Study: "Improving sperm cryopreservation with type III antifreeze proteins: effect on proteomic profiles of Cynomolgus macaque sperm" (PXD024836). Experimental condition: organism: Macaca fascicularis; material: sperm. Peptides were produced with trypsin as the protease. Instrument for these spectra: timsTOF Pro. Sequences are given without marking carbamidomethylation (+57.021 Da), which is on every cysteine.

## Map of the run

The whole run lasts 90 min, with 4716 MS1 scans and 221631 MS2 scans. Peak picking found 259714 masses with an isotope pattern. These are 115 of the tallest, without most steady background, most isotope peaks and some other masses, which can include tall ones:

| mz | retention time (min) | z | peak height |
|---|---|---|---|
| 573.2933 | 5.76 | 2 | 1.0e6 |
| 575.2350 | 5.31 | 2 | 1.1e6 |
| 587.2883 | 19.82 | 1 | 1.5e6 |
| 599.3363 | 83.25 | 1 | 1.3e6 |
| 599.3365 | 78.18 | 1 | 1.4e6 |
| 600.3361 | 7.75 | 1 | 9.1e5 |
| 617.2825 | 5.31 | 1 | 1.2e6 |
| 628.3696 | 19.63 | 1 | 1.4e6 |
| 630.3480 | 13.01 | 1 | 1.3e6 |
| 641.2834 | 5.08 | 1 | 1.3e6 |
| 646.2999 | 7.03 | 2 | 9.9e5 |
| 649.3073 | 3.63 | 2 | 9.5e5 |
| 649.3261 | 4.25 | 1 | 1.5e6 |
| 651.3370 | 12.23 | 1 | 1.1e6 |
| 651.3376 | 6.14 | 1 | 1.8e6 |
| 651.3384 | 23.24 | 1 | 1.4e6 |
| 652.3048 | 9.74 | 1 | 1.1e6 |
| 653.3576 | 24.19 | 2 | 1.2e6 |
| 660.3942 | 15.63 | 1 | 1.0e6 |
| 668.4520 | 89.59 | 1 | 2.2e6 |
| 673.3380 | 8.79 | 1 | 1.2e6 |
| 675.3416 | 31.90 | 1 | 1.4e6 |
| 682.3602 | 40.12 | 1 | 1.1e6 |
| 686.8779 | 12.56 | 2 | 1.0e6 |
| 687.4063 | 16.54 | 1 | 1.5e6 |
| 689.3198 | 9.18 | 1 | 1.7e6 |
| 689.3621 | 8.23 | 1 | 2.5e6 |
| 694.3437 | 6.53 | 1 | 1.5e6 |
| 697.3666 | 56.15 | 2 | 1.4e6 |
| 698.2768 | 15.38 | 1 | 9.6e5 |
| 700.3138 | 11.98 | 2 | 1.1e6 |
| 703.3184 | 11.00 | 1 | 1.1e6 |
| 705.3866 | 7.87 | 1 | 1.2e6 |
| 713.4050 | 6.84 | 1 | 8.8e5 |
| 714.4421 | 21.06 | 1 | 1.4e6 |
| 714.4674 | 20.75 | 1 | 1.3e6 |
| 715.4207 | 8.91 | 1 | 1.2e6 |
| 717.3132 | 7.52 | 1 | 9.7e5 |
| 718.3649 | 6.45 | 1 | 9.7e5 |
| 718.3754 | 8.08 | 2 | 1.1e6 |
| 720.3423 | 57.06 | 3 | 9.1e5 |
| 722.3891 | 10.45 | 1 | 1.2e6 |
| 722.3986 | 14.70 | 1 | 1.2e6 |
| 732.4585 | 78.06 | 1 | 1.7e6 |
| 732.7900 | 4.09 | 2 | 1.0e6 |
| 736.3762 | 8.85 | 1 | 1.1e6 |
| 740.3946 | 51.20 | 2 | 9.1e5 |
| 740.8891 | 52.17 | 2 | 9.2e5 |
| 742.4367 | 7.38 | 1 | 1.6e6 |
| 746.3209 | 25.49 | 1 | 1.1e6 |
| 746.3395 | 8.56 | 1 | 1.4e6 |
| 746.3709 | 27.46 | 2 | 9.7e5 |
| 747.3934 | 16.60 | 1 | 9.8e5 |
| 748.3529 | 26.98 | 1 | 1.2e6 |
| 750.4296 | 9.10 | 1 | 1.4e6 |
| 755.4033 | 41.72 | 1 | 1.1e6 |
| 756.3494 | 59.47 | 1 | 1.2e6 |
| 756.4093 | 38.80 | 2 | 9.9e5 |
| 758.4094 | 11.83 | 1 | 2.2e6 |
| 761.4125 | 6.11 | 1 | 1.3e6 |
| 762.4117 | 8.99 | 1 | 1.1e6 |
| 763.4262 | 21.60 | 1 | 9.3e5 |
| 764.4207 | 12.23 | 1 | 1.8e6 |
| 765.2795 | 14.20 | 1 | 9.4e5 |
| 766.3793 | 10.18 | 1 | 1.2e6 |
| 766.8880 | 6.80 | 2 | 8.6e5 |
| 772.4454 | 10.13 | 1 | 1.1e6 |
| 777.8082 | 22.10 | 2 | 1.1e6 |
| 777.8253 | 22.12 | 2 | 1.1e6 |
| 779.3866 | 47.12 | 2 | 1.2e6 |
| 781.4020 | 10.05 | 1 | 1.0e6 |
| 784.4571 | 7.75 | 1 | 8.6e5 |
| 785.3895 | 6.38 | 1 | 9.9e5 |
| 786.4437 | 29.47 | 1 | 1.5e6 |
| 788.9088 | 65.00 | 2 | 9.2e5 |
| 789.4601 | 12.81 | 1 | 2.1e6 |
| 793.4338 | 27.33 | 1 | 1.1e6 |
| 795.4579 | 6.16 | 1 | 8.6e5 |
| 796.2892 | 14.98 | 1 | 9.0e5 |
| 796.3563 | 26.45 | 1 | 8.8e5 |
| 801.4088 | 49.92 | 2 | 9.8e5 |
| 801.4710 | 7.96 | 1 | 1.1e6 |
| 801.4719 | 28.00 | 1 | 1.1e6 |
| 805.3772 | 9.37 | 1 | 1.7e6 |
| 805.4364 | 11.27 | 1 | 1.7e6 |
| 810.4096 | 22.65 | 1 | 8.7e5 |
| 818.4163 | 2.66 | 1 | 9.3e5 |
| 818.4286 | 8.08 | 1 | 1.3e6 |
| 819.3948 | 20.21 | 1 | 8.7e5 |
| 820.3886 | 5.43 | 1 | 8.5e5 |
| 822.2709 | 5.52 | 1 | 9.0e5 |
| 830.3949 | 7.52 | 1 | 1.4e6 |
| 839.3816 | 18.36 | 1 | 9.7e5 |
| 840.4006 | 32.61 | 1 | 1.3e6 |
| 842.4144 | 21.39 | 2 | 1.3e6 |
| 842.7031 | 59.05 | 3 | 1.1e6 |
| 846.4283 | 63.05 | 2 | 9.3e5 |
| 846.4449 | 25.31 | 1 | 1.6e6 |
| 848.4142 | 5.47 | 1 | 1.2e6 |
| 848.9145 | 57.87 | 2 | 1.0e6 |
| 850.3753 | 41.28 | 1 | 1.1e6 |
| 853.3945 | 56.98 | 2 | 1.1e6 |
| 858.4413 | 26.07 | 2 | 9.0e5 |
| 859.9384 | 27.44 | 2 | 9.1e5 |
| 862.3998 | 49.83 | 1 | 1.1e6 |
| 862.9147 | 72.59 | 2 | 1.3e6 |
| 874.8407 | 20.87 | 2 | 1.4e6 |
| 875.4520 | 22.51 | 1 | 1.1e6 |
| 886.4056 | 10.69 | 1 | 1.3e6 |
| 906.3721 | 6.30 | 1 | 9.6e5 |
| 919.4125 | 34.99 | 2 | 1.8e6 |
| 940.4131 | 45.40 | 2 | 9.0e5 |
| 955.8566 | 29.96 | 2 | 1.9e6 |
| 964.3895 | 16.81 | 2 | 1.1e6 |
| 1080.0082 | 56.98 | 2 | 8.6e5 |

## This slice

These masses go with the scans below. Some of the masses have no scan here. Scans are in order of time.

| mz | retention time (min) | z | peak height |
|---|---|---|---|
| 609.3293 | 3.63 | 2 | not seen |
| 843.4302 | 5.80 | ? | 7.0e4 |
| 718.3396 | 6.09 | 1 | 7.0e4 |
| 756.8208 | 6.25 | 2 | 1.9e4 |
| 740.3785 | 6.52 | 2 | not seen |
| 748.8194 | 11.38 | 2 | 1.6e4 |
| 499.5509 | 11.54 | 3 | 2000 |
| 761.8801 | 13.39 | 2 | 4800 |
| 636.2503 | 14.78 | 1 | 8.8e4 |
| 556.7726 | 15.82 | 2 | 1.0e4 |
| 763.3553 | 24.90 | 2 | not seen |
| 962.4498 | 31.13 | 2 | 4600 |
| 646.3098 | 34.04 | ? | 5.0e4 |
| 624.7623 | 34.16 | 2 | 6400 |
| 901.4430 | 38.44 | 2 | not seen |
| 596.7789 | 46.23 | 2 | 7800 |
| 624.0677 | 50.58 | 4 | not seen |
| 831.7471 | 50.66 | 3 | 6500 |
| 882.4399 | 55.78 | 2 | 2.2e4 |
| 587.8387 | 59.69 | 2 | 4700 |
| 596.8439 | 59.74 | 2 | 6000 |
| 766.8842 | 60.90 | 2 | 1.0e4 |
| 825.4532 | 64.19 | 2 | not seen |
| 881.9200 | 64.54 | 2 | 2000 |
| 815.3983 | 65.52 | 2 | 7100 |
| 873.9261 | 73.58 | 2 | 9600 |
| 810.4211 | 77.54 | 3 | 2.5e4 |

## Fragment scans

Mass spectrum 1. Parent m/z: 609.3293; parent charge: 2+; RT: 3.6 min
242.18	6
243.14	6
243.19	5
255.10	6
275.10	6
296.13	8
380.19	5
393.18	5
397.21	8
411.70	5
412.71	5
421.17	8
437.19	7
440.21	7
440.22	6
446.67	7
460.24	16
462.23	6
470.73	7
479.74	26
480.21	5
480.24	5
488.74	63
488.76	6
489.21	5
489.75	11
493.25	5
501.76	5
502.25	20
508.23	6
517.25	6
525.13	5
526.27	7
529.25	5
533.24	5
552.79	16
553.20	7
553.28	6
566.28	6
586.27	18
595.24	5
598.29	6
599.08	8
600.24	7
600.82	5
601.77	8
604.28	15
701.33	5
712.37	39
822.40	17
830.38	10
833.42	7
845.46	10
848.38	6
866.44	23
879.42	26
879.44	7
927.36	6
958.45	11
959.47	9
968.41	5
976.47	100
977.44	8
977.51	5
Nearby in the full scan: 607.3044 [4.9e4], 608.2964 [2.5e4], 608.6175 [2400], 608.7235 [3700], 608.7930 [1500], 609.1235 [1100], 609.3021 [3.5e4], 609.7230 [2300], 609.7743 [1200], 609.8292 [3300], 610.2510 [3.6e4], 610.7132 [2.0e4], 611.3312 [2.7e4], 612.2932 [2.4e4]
Fragment assignments: 460.24 -> y4+; 822.40 -> y8+; 411.70 -> y8++; 879.44 -> y9+; 440.22 -> y9++; 976.47 -> y10+; 488.74 -> y10++; 552.79 -> y11++; 242.18 -> b2+; 845.46 -> b9+; 958.45 -> y10-H2O+; 959.47 -> y10-NH3+; 479.74 -> y10-H2O++; 600.82 -> precursor-NH3++; 296.13 -> internal-AHS; 380.19 -> internal-PGPGA
Proposed sequence: LKPGPGAHSPEK
Assignment confidence: 99%

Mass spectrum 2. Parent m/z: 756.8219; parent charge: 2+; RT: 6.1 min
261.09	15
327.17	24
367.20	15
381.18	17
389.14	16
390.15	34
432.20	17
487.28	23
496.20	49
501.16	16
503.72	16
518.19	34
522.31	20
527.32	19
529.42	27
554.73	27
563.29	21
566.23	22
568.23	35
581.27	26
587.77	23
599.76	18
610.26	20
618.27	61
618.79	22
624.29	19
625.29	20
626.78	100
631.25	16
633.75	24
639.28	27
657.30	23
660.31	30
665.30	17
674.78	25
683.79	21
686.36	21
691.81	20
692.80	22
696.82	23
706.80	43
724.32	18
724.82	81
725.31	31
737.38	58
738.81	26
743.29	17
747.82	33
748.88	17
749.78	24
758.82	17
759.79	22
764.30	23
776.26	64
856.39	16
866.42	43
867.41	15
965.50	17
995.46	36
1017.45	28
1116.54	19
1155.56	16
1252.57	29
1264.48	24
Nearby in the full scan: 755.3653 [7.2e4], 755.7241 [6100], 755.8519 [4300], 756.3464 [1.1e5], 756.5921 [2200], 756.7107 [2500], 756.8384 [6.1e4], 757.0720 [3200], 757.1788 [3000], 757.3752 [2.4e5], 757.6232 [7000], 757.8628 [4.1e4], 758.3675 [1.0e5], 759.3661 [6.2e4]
Fragment assignments: 381.18 -> y3+; 496.20 -> y4+; 624.29 -> y5+; 737.38 -> y6+; 866.42 -> y7+; 995.46 -> y8+; 1252.57 -> y10+; 626.78 -> y10++; 261.09 -> b2+; 389.14 -> b3+; 518.19 -> b4+; 776.26 -> b6+; 1017.45 -> b8+; 432.20 -> y4-CH4SO+; 618.27 -> y10-NH3++; 501.16 -> b4-NH3+; 631.25 -> b10-H2O++; 674.78 -> b11-H2O++; 724.82 -> precursor-CH4SO++; 747.82 -> precursor-H2O++
Proposed sequence: MEQEEELKDM[Oxidation]SK
Assignment confidence: 99%

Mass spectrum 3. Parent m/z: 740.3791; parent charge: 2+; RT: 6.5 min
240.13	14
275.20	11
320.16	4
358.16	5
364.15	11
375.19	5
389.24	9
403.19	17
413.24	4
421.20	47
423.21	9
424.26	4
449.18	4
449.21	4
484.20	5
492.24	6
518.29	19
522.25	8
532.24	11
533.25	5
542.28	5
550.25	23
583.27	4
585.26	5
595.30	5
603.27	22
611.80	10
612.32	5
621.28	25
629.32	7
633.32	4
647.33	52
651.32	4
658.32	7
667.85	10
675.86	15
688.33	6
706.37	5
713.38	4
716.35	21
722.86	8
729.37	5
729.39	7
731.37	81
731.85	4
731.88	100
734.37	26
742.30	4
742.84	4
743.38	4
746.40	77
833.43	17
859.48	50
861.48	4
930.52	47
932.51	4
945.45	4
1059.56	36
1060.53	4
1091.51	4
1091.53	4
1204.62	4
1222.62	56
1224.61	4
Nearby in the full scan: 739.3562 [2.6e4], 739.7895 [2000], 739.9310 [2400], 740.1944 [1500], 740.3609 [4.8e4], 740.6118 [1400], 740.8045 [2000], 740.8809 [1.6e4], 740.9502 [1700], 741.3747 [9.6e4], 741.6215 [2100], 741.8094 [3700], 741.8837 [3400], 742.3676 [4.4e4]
Fragment assignments: 275.20 -> y2+; 389.24 -> y3+; 518.29 -> y4+; 647.33 -> y5+; 746.40 -> y6+; 859.48 -> y7+; 930.52 -> y8+; 1059.56 -> y9+; 1222.62 -> y10+; 675.86 -> y11++; 421.20 -> b3+; 550.25 -> b4+; 621.28 -> b5+; 734.37 -> b6+; 833.43 -> b7+; 1091.51 -> b9+; 629.32 -> y5-H2O+; 729.37 -> y6-NH3+; 1204.62 -> y10-H2O+; 240.13 -> b2-H2O+; 403.19 -> b3-H2O+; 532.24 -> b4-H2O+; 603.27 -> b5-H2O+; 716.35 -> b6-H2O+; 945.45 -> b8-NH3+; 658.32 -> b11-H2O++; 522.25 -> a4+; 706.37 -> a6+; 731.37 -> precursor-H2O++; 731.88 -> precursor-NH3++; 358.16 -> internal-VEE; 364.15 -> internal-YEA; 413.24 -> internal-EAIV; 492.24 -> internal-KYEA
Proposed sequence: EKYEAIVEENKK
Assignment confidence: 99%

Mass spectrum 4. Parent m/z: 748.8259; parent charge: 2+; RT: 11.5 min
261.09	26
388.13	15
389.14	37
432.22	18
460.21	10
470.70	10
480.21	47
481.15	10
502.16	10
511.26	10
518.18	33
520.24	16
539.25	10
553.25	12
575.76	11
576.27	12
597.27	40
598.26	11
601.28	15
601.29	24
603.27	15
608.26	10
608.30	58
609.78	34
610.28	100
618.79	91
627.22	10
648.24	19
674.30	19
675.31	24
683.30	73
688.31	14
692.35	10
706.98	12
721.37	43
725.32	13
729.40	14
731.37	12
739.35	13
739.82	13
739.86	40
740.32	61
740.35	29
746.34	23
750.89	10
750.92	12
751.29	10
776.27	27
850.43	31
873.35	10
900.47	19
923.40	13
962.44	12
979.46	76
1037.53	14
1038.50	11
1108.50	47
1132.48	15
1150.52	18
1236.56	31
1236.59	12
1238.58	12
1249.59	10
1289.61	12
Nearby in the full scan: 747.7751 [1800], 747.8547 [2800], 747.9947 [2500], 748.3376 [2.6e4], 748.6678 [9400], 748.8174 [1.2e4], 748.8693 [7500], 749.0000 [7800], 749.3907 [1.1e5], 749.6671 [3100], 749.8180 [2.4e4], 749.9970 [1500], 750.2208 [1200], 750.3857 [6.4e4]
Compared with scan 2, this peptide measures about 15.99 Da lighter. Recurring here: that scan's b2+, b3+, b4+ and b6+. Shifted by that mass: scan 2's y4+ to 480.21, y5+ to 608.30, y6+ to 721.37, y7+ to 850.43, y8+ to 979.46.
Fragment assignments: 480.21 -> y4+; 608.30 -> y5+; 721.37 -> y6+; 850.43 -> y7+; 979.46 -> y8+; 1108.50 -> y9+; 1236.59 -> y10+; 618.79 -> y10++; 683.30 -> y11++; 261.09 -> b2+; 389.14 -> b3+; 518.18 -> b4+; 776.27 -> b6+; 1132.48 -> b9+; 962.44 -> y8-NH3+; 609.78 -> y10-H2O++; 610.28 -> y10-NH3++; 674.30 -> y11-H2O++; 739.82 -> precursor-H2O++; 740.32 -> precursor-NH3++; 388.13 -> internal-EEE
Proposed sequence: MEQEEELKDMSK
Assignment confidence: 99%

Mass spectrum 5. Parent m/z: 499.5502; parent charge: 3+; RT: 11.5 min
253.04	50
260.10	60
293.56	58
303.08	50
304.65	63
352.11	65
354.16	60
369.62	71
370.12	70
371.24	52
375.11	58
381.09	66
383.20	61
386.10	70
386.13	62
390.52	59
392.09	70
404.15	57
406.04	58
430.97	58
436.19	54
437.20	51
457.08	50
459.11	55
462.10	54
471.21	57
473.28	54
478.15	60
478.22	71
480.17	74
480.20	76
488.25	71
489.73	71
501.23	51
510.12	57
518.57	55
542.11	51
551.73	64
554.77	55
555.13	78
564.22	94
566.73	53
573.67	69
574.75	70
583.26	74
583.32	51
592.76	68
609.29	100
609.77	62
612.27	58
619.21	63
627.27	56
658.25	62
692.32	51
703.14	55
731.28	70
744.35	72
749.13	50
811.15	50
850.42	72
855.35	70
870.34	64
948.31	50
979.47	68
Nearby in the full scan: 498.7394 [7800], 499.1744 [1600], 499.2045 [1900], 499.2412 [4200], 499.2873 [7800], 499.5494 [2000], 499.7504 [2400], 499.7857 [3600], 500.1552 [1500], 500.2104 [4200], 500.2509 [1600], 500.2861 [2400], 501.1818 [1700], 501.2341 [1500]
The same neutral mass as scan 4, at another charge and at about the same time. The peaks in common include scan 4's y4+, y7+ and y8+.
Fragment assignments: 480.20 -> y4+; 304.65 -> y5++; 850.42 -> y7+; 979.47 -> y8+; 554.77 -> y9++; 566.73 -> b9++; 609.77 -> y10-H2O++
Proposed sequence: MEQEEELKDMSK
Assignment confidence: 90%

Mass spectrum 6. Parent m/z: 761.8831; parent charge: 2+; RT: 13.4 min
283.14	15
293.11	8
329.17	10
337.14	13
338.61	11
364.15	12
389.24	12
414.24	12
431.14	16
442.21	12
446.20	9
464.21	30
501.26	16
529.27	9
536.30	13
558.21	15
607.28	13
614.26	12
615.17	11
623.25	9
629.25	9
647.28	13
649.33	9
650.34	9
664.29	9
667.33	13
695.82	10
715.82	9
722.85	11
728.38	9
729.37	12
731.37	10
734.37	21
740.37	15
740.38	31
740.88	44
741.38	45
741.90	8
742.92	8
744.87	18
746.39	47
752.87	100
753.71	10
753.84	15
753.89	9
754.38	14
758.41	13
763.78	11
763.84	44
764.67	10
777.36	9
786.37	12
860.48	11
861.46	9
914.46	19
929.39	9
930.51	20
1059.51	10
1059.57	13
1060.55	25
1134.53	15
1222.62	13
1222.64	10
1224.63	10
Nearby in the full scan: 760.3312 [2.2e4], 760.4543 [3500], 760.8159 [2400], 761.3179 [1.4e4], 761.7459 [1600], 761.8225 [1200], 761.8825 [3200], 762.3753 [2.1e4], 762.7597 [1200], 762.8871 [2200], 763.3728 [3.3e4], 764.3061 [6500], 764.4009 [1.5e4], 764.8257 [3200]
Compared with scan 3, this peptide measures about 43.01 Da heavier. Shared peaks include scan 3's y8+, y9+ and y10+. Shifted by that mass: that scan's b3+ to 464.21, b5+ to 664.29, b6+ to 777.36, b9+ to 1134.53.
Fragment assignments: 930.51 -> y8+; 1059.57 -> y9+; 1222.64 -> y10+; 464.21 -> b3+; 664.29 -> b5+; 777.36 -> b6+; 1134.53 -> b9+; 501.26 -> y4-NH3+; 728.38 -> y6-H2O+; 729.37 -> y6-NH3+; 283.14 -> b2-H2O+; 446.20 -> b3-H2O+; 647.28 -> b5-NH3+; 752.87 -> precursor-H2O++; 364.15 -> internal-YEA
Proposed sequence: EK[Carbamyl]YEAIVEENKK
Assignment confidence: 60%
Next best: [Carbamyl]-EKYEAIVEENKK (25%)
These differ only in where the modification sits.

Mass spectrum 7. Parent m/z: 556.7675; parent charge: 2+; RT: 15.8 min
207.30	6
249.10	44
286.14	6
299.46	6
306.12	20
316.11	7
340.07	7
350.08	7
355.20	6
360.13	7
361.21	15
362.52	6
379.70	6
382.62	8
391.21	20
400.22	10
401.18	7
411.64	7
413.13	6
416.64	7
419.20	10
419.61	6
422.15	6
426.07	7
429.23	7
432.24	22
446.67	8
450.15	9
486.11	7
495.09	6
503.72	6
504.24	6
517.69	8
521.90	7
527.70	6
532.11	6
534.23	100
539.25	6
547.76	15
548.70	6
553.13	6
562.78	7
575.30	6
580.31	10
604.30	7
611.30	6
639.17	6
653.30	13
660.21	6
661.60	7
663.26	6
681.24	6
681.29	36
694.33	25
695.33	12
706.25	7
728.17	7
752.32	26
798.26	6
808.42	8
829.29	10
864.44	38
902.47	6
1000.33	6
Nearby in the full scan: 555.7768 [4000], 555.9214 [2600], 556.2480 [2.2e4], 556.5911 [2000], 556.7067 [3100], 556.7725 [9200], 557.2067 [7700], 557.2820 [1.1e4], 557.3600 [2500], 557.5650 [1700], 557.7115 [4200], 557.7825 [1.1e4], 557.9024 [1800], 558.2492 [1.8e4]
Fragment assignments: 361.21 -> y3+; 432.24 -> y4+; 694.33 -> y6+; 864.44 -> y8+; 249.10 -> b2+; 306.12 -> b3+; 419.20 -> b4+; 534.23 -> b5+; 681.29 -> b6+; 752.32 -> b7+; 653.30 -> a6+; 547.76 -> precursor-H2O++
Proposed sequence: [Gln->pyro-Glu]-QHGLDFAVDK
Assignment confidence: 99%

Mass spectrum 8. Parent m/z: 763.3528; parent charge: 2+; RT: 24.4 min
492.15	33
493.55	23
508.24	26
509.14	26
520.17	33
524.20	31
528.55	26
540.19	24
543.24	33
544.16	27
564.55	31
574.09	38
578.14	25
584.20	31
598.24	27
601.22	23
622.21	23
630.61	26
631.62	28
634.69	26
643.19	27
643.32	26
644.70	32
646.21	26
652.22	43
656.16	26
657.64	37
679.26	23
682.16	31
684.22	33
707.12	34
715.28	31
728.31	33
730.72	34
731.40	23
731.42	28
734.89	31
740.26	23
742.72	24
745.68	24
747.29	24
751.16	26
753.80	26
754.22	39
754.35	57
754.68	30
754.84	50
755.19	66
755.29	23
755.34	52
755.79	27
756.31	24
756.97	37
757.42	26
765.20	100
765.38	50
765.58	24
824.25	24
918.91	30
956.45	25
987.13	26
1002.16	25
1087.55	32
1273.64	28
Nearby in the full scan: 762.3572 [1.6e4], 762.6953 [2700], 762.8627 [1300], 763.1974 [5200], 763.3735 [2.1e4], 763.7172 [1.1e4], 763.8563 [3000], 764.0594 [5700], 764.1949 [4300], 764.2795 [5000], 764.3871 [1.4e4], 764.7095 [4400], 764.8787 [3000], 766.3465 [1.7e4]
Fragment assignments: 757.42 -> y6+; 1087.55 -> y9+; 1273.64 -> y10+; 754.35 -> precursor-H2O++; 754.84 -> precursor-NH3++; 755.34 -> precursor-NH3++ isotope
Proposed sequence: HDWDQSNQLQVR
Assignment confidence: 50%

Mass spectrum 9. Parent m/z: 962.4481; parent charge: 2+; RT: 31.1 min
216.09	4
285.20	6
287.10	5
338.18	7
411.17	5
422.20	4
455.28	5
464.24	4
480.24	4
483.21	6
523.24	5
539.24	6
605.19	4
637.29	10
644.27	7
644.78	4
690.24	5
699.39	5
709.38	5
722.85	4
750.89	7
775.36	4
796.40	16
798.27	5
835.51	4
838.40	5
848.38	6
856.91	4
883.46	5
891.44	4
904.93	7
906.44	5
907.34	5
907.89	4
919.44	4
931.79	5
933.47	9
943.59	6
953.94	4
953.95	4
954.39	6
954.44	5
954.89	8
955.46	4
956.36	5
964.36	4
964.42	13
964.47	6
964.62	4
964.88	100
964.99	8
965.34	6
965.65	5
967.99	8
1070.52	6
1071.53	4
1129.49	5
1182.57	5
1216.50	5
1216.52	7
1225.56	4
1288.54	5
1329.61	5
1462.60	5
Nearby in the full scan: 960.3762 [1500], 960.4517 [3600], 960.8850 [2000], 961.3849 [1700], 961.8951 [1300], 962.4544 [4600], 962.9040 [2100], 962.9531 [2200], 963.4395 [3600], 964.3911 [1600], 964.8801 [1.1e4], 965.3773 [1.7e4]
Fragment assignments: 338.18 -> y2+; 287.10 -> b3+; 483.21 -> b5+; 709.38 -> b7+; 933.47 -> b9+; 953.94 -> precursor-NH3++; 954.44 -> precursor-NH3++ isotope
Proposed sequence: DGNPVLLSHHNVMGDYR
Assignment confidence: 45%

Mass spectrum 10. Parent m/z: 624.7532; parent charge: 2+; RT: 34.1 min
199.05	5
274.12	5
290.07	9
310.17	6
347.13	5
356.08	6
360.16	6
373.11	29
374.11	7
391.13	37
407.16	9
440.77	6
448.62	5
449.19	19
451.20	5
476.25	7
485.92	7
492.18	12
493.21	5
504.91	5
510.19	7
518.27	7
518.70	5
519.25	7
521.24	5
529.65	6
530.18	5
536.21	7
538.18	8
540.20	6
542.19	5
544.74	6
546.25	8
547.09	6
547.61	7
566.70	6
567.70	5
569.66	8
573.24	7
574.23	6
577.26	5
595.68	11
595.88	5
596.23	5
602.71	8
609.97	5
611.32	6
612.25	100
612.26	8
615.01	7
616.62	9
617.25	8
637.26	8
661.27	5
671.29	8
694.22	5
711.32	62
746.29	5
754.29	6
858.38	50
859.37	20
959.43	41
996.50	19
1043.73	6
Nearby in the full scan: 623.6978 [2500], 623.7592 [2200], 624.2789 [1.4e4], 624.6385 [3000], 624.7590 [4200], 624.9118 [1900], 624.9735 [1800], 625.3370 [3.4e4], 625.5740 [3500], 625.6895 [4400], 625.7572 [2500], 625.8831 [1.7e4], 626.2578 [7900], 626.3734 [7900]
Fragment assignments: none made
Proposed sequence: no peptide assigned

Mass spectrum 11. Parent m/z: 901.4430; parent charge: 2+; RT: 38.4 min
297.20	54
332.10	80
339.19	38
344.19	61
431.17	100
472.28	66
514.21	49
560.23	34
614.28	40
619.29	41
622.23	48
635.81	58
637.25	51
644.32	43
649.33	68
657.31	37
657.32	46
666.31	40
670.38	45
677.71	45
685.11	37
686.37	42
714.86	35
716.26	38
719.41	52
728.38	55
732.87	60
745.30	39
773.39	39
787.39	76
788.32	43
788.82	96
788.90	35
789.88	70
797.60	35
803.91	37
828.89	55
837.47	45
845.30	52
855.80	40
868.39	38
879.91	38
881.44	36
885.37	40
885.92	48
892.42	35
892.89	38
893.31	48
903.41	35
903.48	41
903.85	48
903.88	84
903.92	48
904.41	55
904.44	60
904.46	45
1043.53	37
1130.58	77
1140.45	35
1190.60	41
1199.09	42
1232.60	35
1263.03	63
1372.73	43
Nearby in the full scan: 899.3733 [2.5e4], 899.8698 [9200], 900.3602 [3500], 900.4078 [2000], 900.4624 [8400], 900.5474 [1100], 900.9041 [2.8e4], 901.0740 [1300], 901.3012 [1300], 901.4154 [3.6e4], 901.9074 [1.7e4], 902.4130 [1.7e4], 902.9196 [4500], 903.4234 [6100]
Fragment assignments: 904.41 -> y9+; 881.44 -> b8-NH3+
Proposed sequence: RPKSSREGSGGPQESSR
Assignment confidence: 30%
Next best: SDEVLQSDLSAHYIPK (10%)
More than one sequence is compatible with the scan.

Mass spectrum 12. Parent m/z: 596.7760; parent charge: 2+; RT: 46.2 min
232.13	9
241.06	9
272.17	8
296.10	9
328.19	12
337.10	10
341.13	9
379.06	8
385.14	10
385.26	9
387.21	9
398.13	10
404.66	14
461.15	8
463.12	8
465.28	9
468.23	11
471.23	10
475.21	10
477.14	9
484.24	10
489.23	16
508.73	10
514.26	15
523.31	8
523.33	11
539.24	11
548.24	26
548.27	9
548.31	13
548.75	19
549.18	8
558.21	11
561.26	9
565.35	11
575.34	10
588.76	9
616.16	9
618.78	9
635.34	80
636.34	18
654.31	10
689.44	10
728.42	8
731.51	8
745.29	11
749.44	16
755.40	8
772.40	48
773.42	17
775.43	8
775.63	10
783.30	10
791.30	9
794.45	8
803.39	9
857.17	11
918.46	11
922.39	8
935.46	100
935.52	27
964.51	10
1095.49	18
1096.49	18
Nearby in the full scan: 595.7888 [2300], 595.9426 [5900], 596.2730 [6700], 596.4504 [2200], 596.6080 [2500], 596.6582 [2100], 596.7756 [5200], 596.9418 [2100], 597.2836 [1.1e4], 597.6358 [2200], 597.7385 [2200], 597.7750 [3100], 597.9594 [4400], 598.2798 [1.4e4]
Fragment assignments: 272.17 -> y2+; 385.26 -> y3+; 548.31 -> y4+; 635.34 -> y5+; 772.40 -> y6+; 935.46 -> y7+; 468.23 -> y7++; 1095.49 -> y8+; 548.24 -> y8++; 558.21 -> b4+; 404.66 -> b6++; 918.46 -> y7-NH3+; 539.24 -> y8-H2O++; 1096.49 -> y8+ isotope
Proposed sequence: PCYHSYLPR
Assignment confidence: 99%

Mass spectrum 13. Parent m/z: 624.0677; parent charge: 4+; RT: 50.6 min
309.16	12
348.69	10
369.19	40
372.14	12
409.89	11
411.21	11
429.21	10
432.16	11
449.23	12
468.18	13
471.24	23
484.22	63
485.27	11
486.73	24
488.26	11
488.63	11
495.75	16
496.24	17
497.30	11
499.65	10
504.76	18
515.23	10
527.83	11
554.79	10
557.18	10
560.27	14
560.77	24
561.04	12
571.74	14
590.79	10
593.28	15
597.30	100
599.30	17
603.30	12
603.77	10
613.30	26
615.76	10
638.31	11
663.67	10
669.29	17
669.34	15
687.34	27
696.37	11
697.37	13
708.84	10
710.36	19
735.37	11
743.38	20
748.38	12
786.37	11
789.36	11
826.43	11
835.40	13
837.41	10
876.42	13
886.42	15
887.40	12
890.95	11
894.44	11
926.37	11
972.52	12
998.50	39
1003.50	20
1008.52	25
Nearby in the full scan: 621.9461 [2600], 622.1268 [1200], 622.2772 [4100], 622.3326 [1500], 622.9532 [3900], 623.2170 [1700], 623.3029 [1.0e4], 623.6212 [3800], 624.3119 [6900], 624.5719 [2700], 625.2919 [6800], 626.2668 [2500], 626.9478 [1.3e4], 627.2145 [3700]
Fragment assignments: 369.19 -> y3+; 484.22 -> y4+; 597.30 -> y5+; 696.37 -> y6+; 348.69 -> y6++; 1008.52 -> y9+; 504.76 -> y9++; 1003.50 -> y17++; 669.34 -> y17+++; 488.26 -> b5+; 471.24 -> b9++; 613.30 -> b11++; 743.38 -> b13++; 894.44 -> y8-NH3+; 495.75 -> y9-H2O++; 496.24 -> y9-NH3++; 890.95 -> b16-NH3++
Proposed sequence: PGVPHPDIQFHFLPSQVIDHGR
Assignment confidence: 90%

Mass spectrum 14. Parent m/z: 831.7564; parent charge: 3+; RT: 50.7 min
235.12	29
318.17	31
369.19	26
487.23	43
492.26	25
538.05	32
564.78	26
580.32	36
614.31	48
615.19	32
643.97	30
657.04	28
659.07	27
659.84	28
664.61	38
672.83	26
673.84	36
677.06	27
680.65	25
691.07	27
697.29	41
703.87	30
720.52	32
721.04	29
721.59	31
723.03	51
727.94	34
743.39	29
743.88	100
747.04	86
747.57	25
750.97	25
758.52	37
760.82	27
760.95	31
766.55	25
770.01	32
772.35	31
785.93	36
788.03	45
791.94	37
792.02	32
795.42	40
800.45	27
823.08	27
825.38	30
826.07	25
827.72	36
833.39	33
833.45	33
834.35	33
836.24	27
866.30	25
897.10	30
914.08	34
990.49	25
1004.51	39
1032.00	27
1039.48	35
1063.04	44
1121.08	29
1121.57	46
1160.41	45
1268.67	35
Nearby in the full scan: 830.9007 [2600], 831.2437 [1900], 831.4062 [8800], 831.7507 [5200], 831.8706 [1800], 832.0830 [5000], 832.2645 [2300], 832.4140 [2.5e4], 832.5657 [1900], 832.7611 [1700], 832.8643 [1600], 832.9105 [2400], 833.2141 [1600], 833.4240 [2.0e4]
Fragment assignments: none made
Proposed sequence: no peptide assigned

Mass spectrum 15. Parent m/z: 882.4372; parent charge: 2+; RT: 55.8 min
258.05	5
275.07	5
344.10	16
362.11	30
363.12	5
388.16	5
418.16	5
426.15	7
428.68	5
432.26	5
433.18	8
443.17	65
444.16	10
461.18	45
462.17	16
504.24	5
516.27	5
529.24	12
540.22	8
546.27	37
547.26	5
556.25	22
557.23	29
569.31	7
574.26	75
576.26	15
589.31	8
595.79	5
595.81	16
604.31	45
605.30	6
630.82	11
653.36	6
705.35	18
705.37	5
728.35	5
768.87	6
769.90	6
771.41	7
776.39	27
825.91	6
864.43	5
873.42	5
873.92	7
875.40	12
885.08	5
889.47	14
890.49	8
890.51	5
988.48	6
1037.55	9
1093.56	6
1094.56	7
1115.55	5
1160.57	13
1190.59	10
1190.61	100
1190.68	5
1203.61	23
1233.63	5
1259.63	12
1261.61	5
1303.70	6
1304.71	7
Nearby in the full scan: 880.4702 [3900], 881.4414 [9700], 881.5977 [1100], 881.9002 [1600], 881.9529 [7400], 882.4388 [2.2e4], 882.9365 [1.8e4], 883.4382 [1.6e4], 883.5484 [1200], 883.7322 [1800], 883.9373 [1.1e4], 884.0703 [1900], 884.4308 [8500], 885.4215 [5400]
Fragment assignments: 604.31 -> y5+; 705.37 -> y6+; 776.39 -> y7+; 889.47 -> y8+; 1093.56 -> y10+; 1190.61 -> y11+; 595.81 -> y11++; 1303.70 -> y12+; 362.11 -> b3+; 461.18 -> b4+; 574.26 -> b5+; 875.40 -> b8+; 988.48 -> b9+; 1160.57 -> b11+; 258.05 -> b2-NH3+; 344.10 -> b3-H2O+; 443.17 -> b4-H2O+; 556.25 -> b5-H2O+; 557.23 -> b5-NH3+; 433.18 -> a4+; 546.27 -> a5+; 873.42 -> precursor-H2O++; 873.92 -> precursor-NH3++; 1094.56 -> y10+ isotope; 1304.71 -> y12+ isotope
Proposed sequence: CNSVLPGFIATPMTQK
Assignment confidence: 99%

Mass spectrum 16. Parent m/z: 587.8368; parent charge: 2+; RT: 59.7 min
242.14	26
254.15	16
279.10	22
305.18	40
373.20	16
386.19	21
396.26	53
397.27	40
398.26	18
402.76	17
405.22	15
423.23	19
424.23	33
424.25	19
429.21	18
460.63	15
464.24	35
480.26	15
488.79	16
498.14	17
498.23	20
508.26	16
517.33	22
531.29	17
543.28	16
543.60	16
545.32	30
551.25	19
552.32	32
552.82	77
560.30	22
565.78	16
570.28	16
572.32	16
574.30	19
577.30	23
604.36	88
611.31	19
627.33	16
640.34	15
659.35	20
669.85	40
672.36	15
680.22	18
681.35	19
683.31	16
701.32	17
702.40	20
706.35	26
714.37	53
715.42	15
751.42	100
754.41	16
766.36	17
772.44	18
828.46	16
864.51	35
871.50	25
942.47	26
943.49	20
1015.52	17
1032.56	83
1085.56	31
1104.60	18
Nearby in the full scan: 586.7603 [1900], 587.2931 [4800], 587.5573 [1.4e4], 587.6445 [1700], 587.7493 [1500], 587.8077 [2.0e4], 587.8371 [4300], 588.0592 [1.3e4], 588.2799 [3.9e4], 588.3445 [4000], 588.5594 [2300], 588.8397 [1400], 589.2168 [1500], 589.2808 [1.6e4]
Fragment assignments: 305.18 -> y3+; 517.33 -> y5+; 604.36 -> y6+; 751.42 -> y7+; 864.51 -> y8+; 552.32 -> y11++; 254.15 -> b3+; 424.25 -> y8-NH3++; 640.34 -> b7-H2O+
Proposed sequence: AVT[Dehydrated]GIFSLVTGK
Assignment confidence: 85%

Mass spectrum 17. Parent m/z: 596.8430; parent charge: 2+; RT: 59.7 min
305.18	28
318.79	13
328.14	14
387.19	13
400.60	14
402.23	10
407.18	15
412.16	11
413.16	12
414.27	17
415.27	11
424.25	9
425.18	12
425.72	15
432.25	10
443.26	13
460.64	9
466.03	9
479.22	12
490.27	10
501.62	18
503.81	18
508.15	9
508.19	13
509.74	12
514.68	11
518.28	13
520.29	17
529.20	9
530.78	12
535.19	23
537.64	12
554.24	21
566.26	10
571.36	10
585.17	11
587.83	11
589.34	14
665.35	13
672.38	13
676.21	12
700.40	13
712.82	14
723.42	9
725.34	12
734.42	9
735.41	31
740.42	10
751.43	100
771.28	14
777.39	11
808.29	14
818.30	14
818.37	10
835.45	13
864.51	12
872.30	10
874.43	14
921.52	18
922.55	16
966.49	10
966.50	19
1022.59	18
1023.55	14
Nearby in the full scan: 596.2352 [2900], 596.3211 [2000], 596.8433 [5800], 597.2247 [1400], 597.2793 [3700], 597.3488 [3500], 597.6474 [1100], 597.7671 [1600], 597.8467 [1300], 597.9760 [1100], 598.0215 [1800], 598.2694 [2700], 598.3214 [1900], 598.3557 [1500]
Relative to scan 16, this peptide measures about 18.01 Da heavier. Recurring here: that scan's y3+, y7+ and y8+.
Fragment assignments: 305.18 -> y3+; 751.43 -> y7+; 864.51 -> y8+; 921.52 -> y9+; 1022.59 -> y10+; 589.34 -> b6+; 734.42 -> y7-NH3+; 424.25 -> b5-H2O+; 587.83 -> precursor-H2O++
Proposed sequence: AVTGIFSLVTGK
Assignment confidence: 90%

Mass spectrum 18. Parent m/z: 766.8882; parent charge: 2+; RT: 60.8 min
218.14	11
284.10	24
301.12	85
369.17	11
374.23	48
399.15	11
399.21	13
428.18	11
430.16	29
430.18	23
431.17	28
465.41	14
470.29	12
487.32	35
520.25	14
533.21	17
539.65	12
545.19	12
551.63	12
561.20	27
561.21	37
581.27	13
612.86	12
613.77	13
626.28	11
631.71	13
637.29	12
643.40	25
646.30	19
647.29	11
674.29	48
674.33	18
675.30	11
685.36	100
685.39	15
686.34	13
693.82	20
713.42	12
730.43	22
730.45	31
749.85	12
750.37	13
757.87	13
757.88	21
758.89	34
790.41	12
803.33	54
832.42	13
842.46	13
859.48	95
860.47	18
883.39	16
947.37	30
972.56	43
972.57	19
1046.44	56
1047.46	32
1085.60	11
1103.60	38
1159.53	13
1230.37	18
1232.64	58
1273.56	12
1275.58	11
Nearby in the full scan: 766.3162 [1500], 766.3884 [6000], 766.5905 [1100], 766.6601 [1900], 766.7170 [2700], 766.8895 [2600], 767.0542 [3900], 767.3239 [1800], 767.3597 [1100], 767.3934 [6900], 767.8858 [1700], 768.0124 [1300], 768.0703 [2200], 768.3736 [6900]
Fragment assignments: 374.23 -> y3+; 487.32 -> y4+; 643.40 -> y6+; 730.45 -> y7+; 859.48 -> y8+; 972.57 -> y9+; 1103.60 -> y10+; 1232.64 -> y11+; 685.36 -> y12++; 301.12 -> b2+; 430.18 -> b3+; 561.21 -> b4+; 674.29 -> b5+; 803.33 -> b6+; 947.37 -> b8+; 1046.44 -> b9+; 1159.53 -> b10+; 1273.56 -> b11+; 637.29 -> b11++; 693.82 -> b12++; 470.29 -> y4-NH3+; 713.42 -> y7-NH3+; 842.46 -> y8-NH3+; 1085.60 -> y10-H2O+; 533.21 -> a4+; 646.30 -> a5+; 757.88 -> precursor-H2O++
Proposed sequence: YHEMIESGVINLK
Assignment confidence: 99%

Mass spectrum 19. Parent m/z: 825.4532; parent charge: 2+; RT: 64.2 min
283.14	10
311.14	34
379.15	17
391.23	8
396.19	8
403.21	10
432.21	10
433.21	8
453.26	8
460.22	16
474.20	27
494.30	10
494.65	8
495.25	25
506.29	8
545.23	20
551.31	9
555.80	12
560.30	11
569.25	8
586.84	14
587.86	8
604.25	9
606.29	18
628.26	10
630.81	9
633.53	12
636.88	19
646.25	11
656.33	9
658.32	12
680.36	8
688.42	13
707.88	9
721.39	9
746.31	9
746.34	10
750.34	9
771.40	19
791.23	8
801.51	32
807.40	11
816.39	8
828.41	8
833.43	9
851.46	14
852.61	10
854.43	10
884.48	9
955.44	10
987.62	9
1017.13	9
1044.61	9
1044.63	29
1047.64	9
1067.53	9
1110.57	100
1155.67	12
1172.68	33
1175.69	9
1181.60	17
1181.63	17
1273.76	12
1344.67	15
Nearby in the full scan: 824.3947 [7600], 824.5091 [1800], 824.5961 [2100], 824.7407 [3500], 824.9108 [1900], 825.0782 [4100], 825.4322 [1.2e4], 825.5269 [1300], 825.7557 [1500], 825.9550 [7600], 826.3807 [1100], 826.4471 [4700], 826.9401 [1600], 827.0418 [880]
Fragment assignments: 688.42 -> y6+; 801.51 -> y7+; 987.62 -> y9+; 494.30 -> y9++; 1044.63 -> y10+; 1172.68 -> y11+; 586.84 -> y11++; 606.29 -> b6+; 750.34 -> b8+; 1155.67 -> y11-NH3+; 460.22 -> b5-H2O+
Proposed sequence: YGASVQGSVLSLSLLR
Assignment confidence: 90%

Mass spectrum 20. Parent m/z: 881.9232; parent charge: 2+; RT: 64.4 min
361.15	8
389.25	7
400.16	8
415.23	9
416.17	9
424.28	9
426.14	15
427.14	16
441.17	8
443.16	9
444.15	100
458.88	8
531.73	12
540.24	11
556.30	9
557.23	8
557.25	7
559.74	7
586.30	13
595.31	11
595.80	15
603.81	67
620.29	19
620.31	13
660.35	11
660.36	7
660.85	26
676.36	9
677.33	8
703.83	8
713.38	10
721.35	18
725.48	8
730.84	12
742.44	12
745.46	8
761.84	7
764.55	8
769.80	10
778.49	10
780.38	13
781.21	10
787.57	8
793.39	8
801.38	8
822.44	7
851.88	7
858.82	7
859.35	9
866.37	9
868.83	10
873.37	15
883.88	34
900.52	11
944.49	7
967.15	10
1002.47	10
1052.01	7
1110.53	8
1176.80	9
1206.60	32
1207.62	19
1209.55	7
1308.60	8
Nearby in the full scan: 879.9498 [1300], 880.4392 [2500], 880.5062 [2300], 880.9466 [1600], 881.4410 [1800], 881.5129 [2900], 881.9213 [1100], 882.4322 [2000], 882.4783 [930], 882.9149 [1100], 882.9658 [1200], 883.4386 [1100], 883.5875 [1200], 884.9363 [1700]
Fragment assignments: 620.29 -> y5+; 721.35 -> y6+; 1206.60 -> y11+; 603.81 -> y11++; 660.35 -> y12++; 444.15 -> b4+; 557.23 -> b5+; 793.39 -> y15-NH3++; 426.14 -> b4-H2O+; 415.23 -> internal-LPGF
Proposed sequence: CN[Ammonia-loss]SVLPGFIATPM[Oxidation]TQK
Assignment confidence: 40%

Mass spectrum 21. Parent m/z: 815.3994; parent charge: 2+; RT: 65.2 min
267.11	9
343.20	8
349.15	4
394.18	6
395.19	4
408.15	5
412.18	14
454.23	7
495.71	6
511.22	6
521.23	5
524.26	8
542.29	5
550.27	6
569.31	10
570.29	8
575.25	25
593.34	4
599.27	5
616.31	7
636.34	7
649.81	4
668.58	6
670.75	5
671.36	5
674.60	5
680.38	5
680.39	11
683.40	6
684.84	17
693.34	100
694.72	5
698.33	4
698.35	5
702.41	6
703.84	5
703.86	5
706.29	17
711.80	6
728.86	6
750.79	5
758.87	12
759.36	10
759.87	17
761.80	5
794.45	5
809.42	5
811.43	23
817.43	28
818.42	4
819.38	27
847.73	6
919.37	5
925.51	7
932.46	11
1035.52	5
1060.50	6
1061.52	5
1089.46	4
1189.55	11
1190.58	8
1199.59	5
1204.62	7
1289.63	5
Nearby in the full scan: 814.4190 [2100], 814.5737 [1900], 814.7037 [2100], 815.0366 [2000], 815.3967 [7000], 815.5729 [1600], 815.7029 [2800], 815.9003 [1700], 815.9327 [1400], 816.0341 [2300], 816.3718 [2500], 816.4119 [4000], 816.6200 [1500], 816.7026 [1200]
Fragment assignments: 412.18 -> y3+; 575.25 -> y4+; 706.29 -> y5+; 819.38 -> y6+; 932.46 -> y7+; 1189.55 -> y9+; 693.34 -> y11++; 758.87 -> y12++; 570.29 -> b5+; 698.35 -> b6+; 811.43 -> b7+; 267.11 -> y2-NH3+; 394.18 -> y3-H2O+; 684.84 -> y11-NH3++; 542.29 -> a5+; 454.23 -> internal-PVEQ; 680.39 -> internal-PVEQLL
Proposed sequence: LMPVEQLLMYQQH
Assignment confidence: 99%

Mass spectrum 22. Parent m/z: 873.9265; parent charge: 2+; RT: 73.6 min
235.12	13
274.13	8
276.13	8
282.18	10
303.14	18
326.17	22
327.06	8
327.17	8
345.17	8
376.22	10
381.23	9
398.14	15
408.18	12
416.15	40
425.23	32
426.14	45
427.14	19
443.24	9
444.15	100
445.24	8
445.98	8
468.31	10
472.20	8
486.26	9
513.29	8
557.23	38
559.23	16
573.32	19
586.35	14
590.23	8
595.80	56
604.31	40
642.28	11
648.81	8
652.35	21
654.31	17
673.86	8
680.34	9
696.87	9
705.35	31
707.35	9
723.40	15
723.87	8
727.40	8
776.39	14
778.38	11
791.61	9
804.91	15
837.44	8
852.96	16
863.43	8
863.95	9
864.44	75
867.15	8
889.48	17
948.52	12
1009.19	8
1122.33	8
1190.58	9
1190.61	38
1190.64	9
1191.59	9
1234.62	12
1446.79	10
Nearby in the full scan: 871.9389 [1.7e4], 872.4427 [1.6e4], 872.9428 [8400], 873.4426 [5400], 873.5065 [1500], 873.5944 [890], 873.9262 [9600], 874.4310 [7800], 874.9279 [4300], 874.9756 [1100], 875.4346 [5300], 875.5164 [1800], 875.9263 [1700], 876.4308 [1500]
Fragment assignments: 376.22 -> y3+; 604.31 -> y5+; 705.35 -> y6+; 776.39 -> y7+; 889.48 -> y8+; 445.24 -> y8++; 1190.61 -> y11+; 595.80 -> y11++; 652.35 -> y12++; 444.15 -> b4+; 557.23 -> b5+; 426.14 -> b4-H2O+; 416.15 -> a4+
Proposed sequence: CN[Ammonia-loss]SVLPGFIATPMTQK
Assignment confidence: 40%

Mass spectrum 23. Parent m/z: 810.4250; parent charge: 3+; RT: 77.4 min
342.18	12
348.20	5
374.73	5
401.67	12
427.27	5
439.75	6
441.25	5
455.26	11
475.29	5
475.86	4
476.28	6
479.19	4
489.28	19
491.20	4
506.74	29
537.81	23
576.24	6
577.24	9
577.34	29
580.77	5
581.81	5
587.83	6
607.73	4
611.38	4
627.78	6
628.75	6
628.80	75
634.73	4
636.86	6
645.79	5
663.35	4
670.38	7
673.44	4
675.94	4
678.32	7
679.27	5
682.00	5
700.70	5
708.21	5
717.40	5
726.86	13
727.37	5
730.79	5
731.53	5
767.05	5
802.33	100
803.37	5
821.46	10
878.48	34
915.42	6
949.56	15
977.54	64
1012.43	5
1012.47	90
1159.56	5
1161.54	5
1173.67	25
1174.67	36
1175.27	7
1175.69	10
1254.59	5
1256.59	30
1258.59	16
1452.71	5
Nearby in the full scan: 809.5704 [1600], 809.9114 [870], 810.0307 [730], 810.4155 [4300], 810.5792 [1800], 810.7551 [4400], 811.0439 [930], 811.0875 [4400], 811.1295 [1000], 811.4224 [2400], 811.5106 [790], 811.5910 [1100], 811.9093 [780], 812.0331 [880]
Fragment assignments: 479.19 -> y4+; 576.24 -> y5+; 802.33 -> y7+; 401.67 -> y7++; 915.42 -> y8+; 1012.47 -> y9+; 506.74 -> y9++; 1256.59 -> y11+; 628.80 -> y11++; 1452.71 -> y13+; 726.86 -> y13++; 577.34 -> b6+; 821.46 -> b8+; 878.48 -> b9+; 439.75 -> b9++; 977.54 -> b10+; 489.28 -> b10++; 537.81 -> b11++; 1173.67 -> b12+; 342.18 -> internal-PFP; 441.25 -> internal-PVPF; 455.26 -> internal-PFPI; 1174.67 -> b12+ isotope
Proposed sequence: AVVHGILMGVPVPFPIPEPDGCK
Assignment confidence: 99%

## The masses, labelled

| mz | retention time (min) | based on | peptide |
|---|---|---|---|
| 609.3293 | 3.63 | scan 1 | LKPGPGAHSPEK |
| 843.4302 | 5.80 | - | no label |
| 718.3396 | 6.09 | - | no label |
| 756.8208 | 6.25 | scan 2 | MEQEEELKDM[Oxidation]SK |
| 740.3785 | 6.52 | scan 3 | EKYEAIVEENKK |
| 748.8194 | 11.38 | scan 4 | MEQEEELKDMSK |
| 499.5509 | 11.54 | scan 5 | MEQEEELKDMSK |
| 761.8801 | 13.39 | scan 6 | EK[Carbamyl]YEAIVEENKK (site uncertain) |
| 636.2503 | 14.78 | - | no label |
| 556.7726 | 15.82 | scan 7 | [Gln->pyro-Glu]-QHGLDFAVDK |
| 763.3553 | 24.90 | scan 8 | HDWDQSNQLQVR (uncertain) |
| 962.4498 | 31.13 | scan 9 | DGNPVLLSHHNVMGDYR (only a guess) |
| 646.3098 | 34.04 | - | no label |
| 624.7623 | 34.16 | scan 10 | no label |
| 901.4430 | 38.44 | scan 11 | RPKSSREGSGGPQESSR (only a guess) |
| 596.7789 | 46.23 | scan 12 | PCYHSYLPR |
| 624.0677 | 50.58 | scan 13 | PGVPHPDIQFHFLPSQVIDHGR |
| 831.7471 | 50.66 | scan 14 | no label |
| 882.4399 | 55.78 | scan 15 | CNSVLPGFIATPMTQK |
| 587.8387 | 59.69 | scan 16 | AVT[Dehydrated]GIFSLVTGK |
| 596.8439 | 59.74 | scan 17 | AVTGIFSLVTGK |
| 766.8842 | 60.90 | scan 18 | YHEMIESGVINLK |
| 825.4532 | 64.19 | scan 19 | YGASVQGSVLSLSLLR |
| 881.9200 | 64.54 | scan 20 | CN[Ammonia-loss]SVLPGFIATPM[Oxidation]TQK (only a guess) |
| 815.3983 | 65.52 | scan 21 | LMPVEQLLMYQQH |
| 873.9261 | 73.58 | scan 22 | CN[Ammonia-loss]SVLPGFIATPMTQK (only a guess) |
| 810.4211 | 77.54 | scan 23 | AVVHGILMGVPVPFPIPEPDGCK |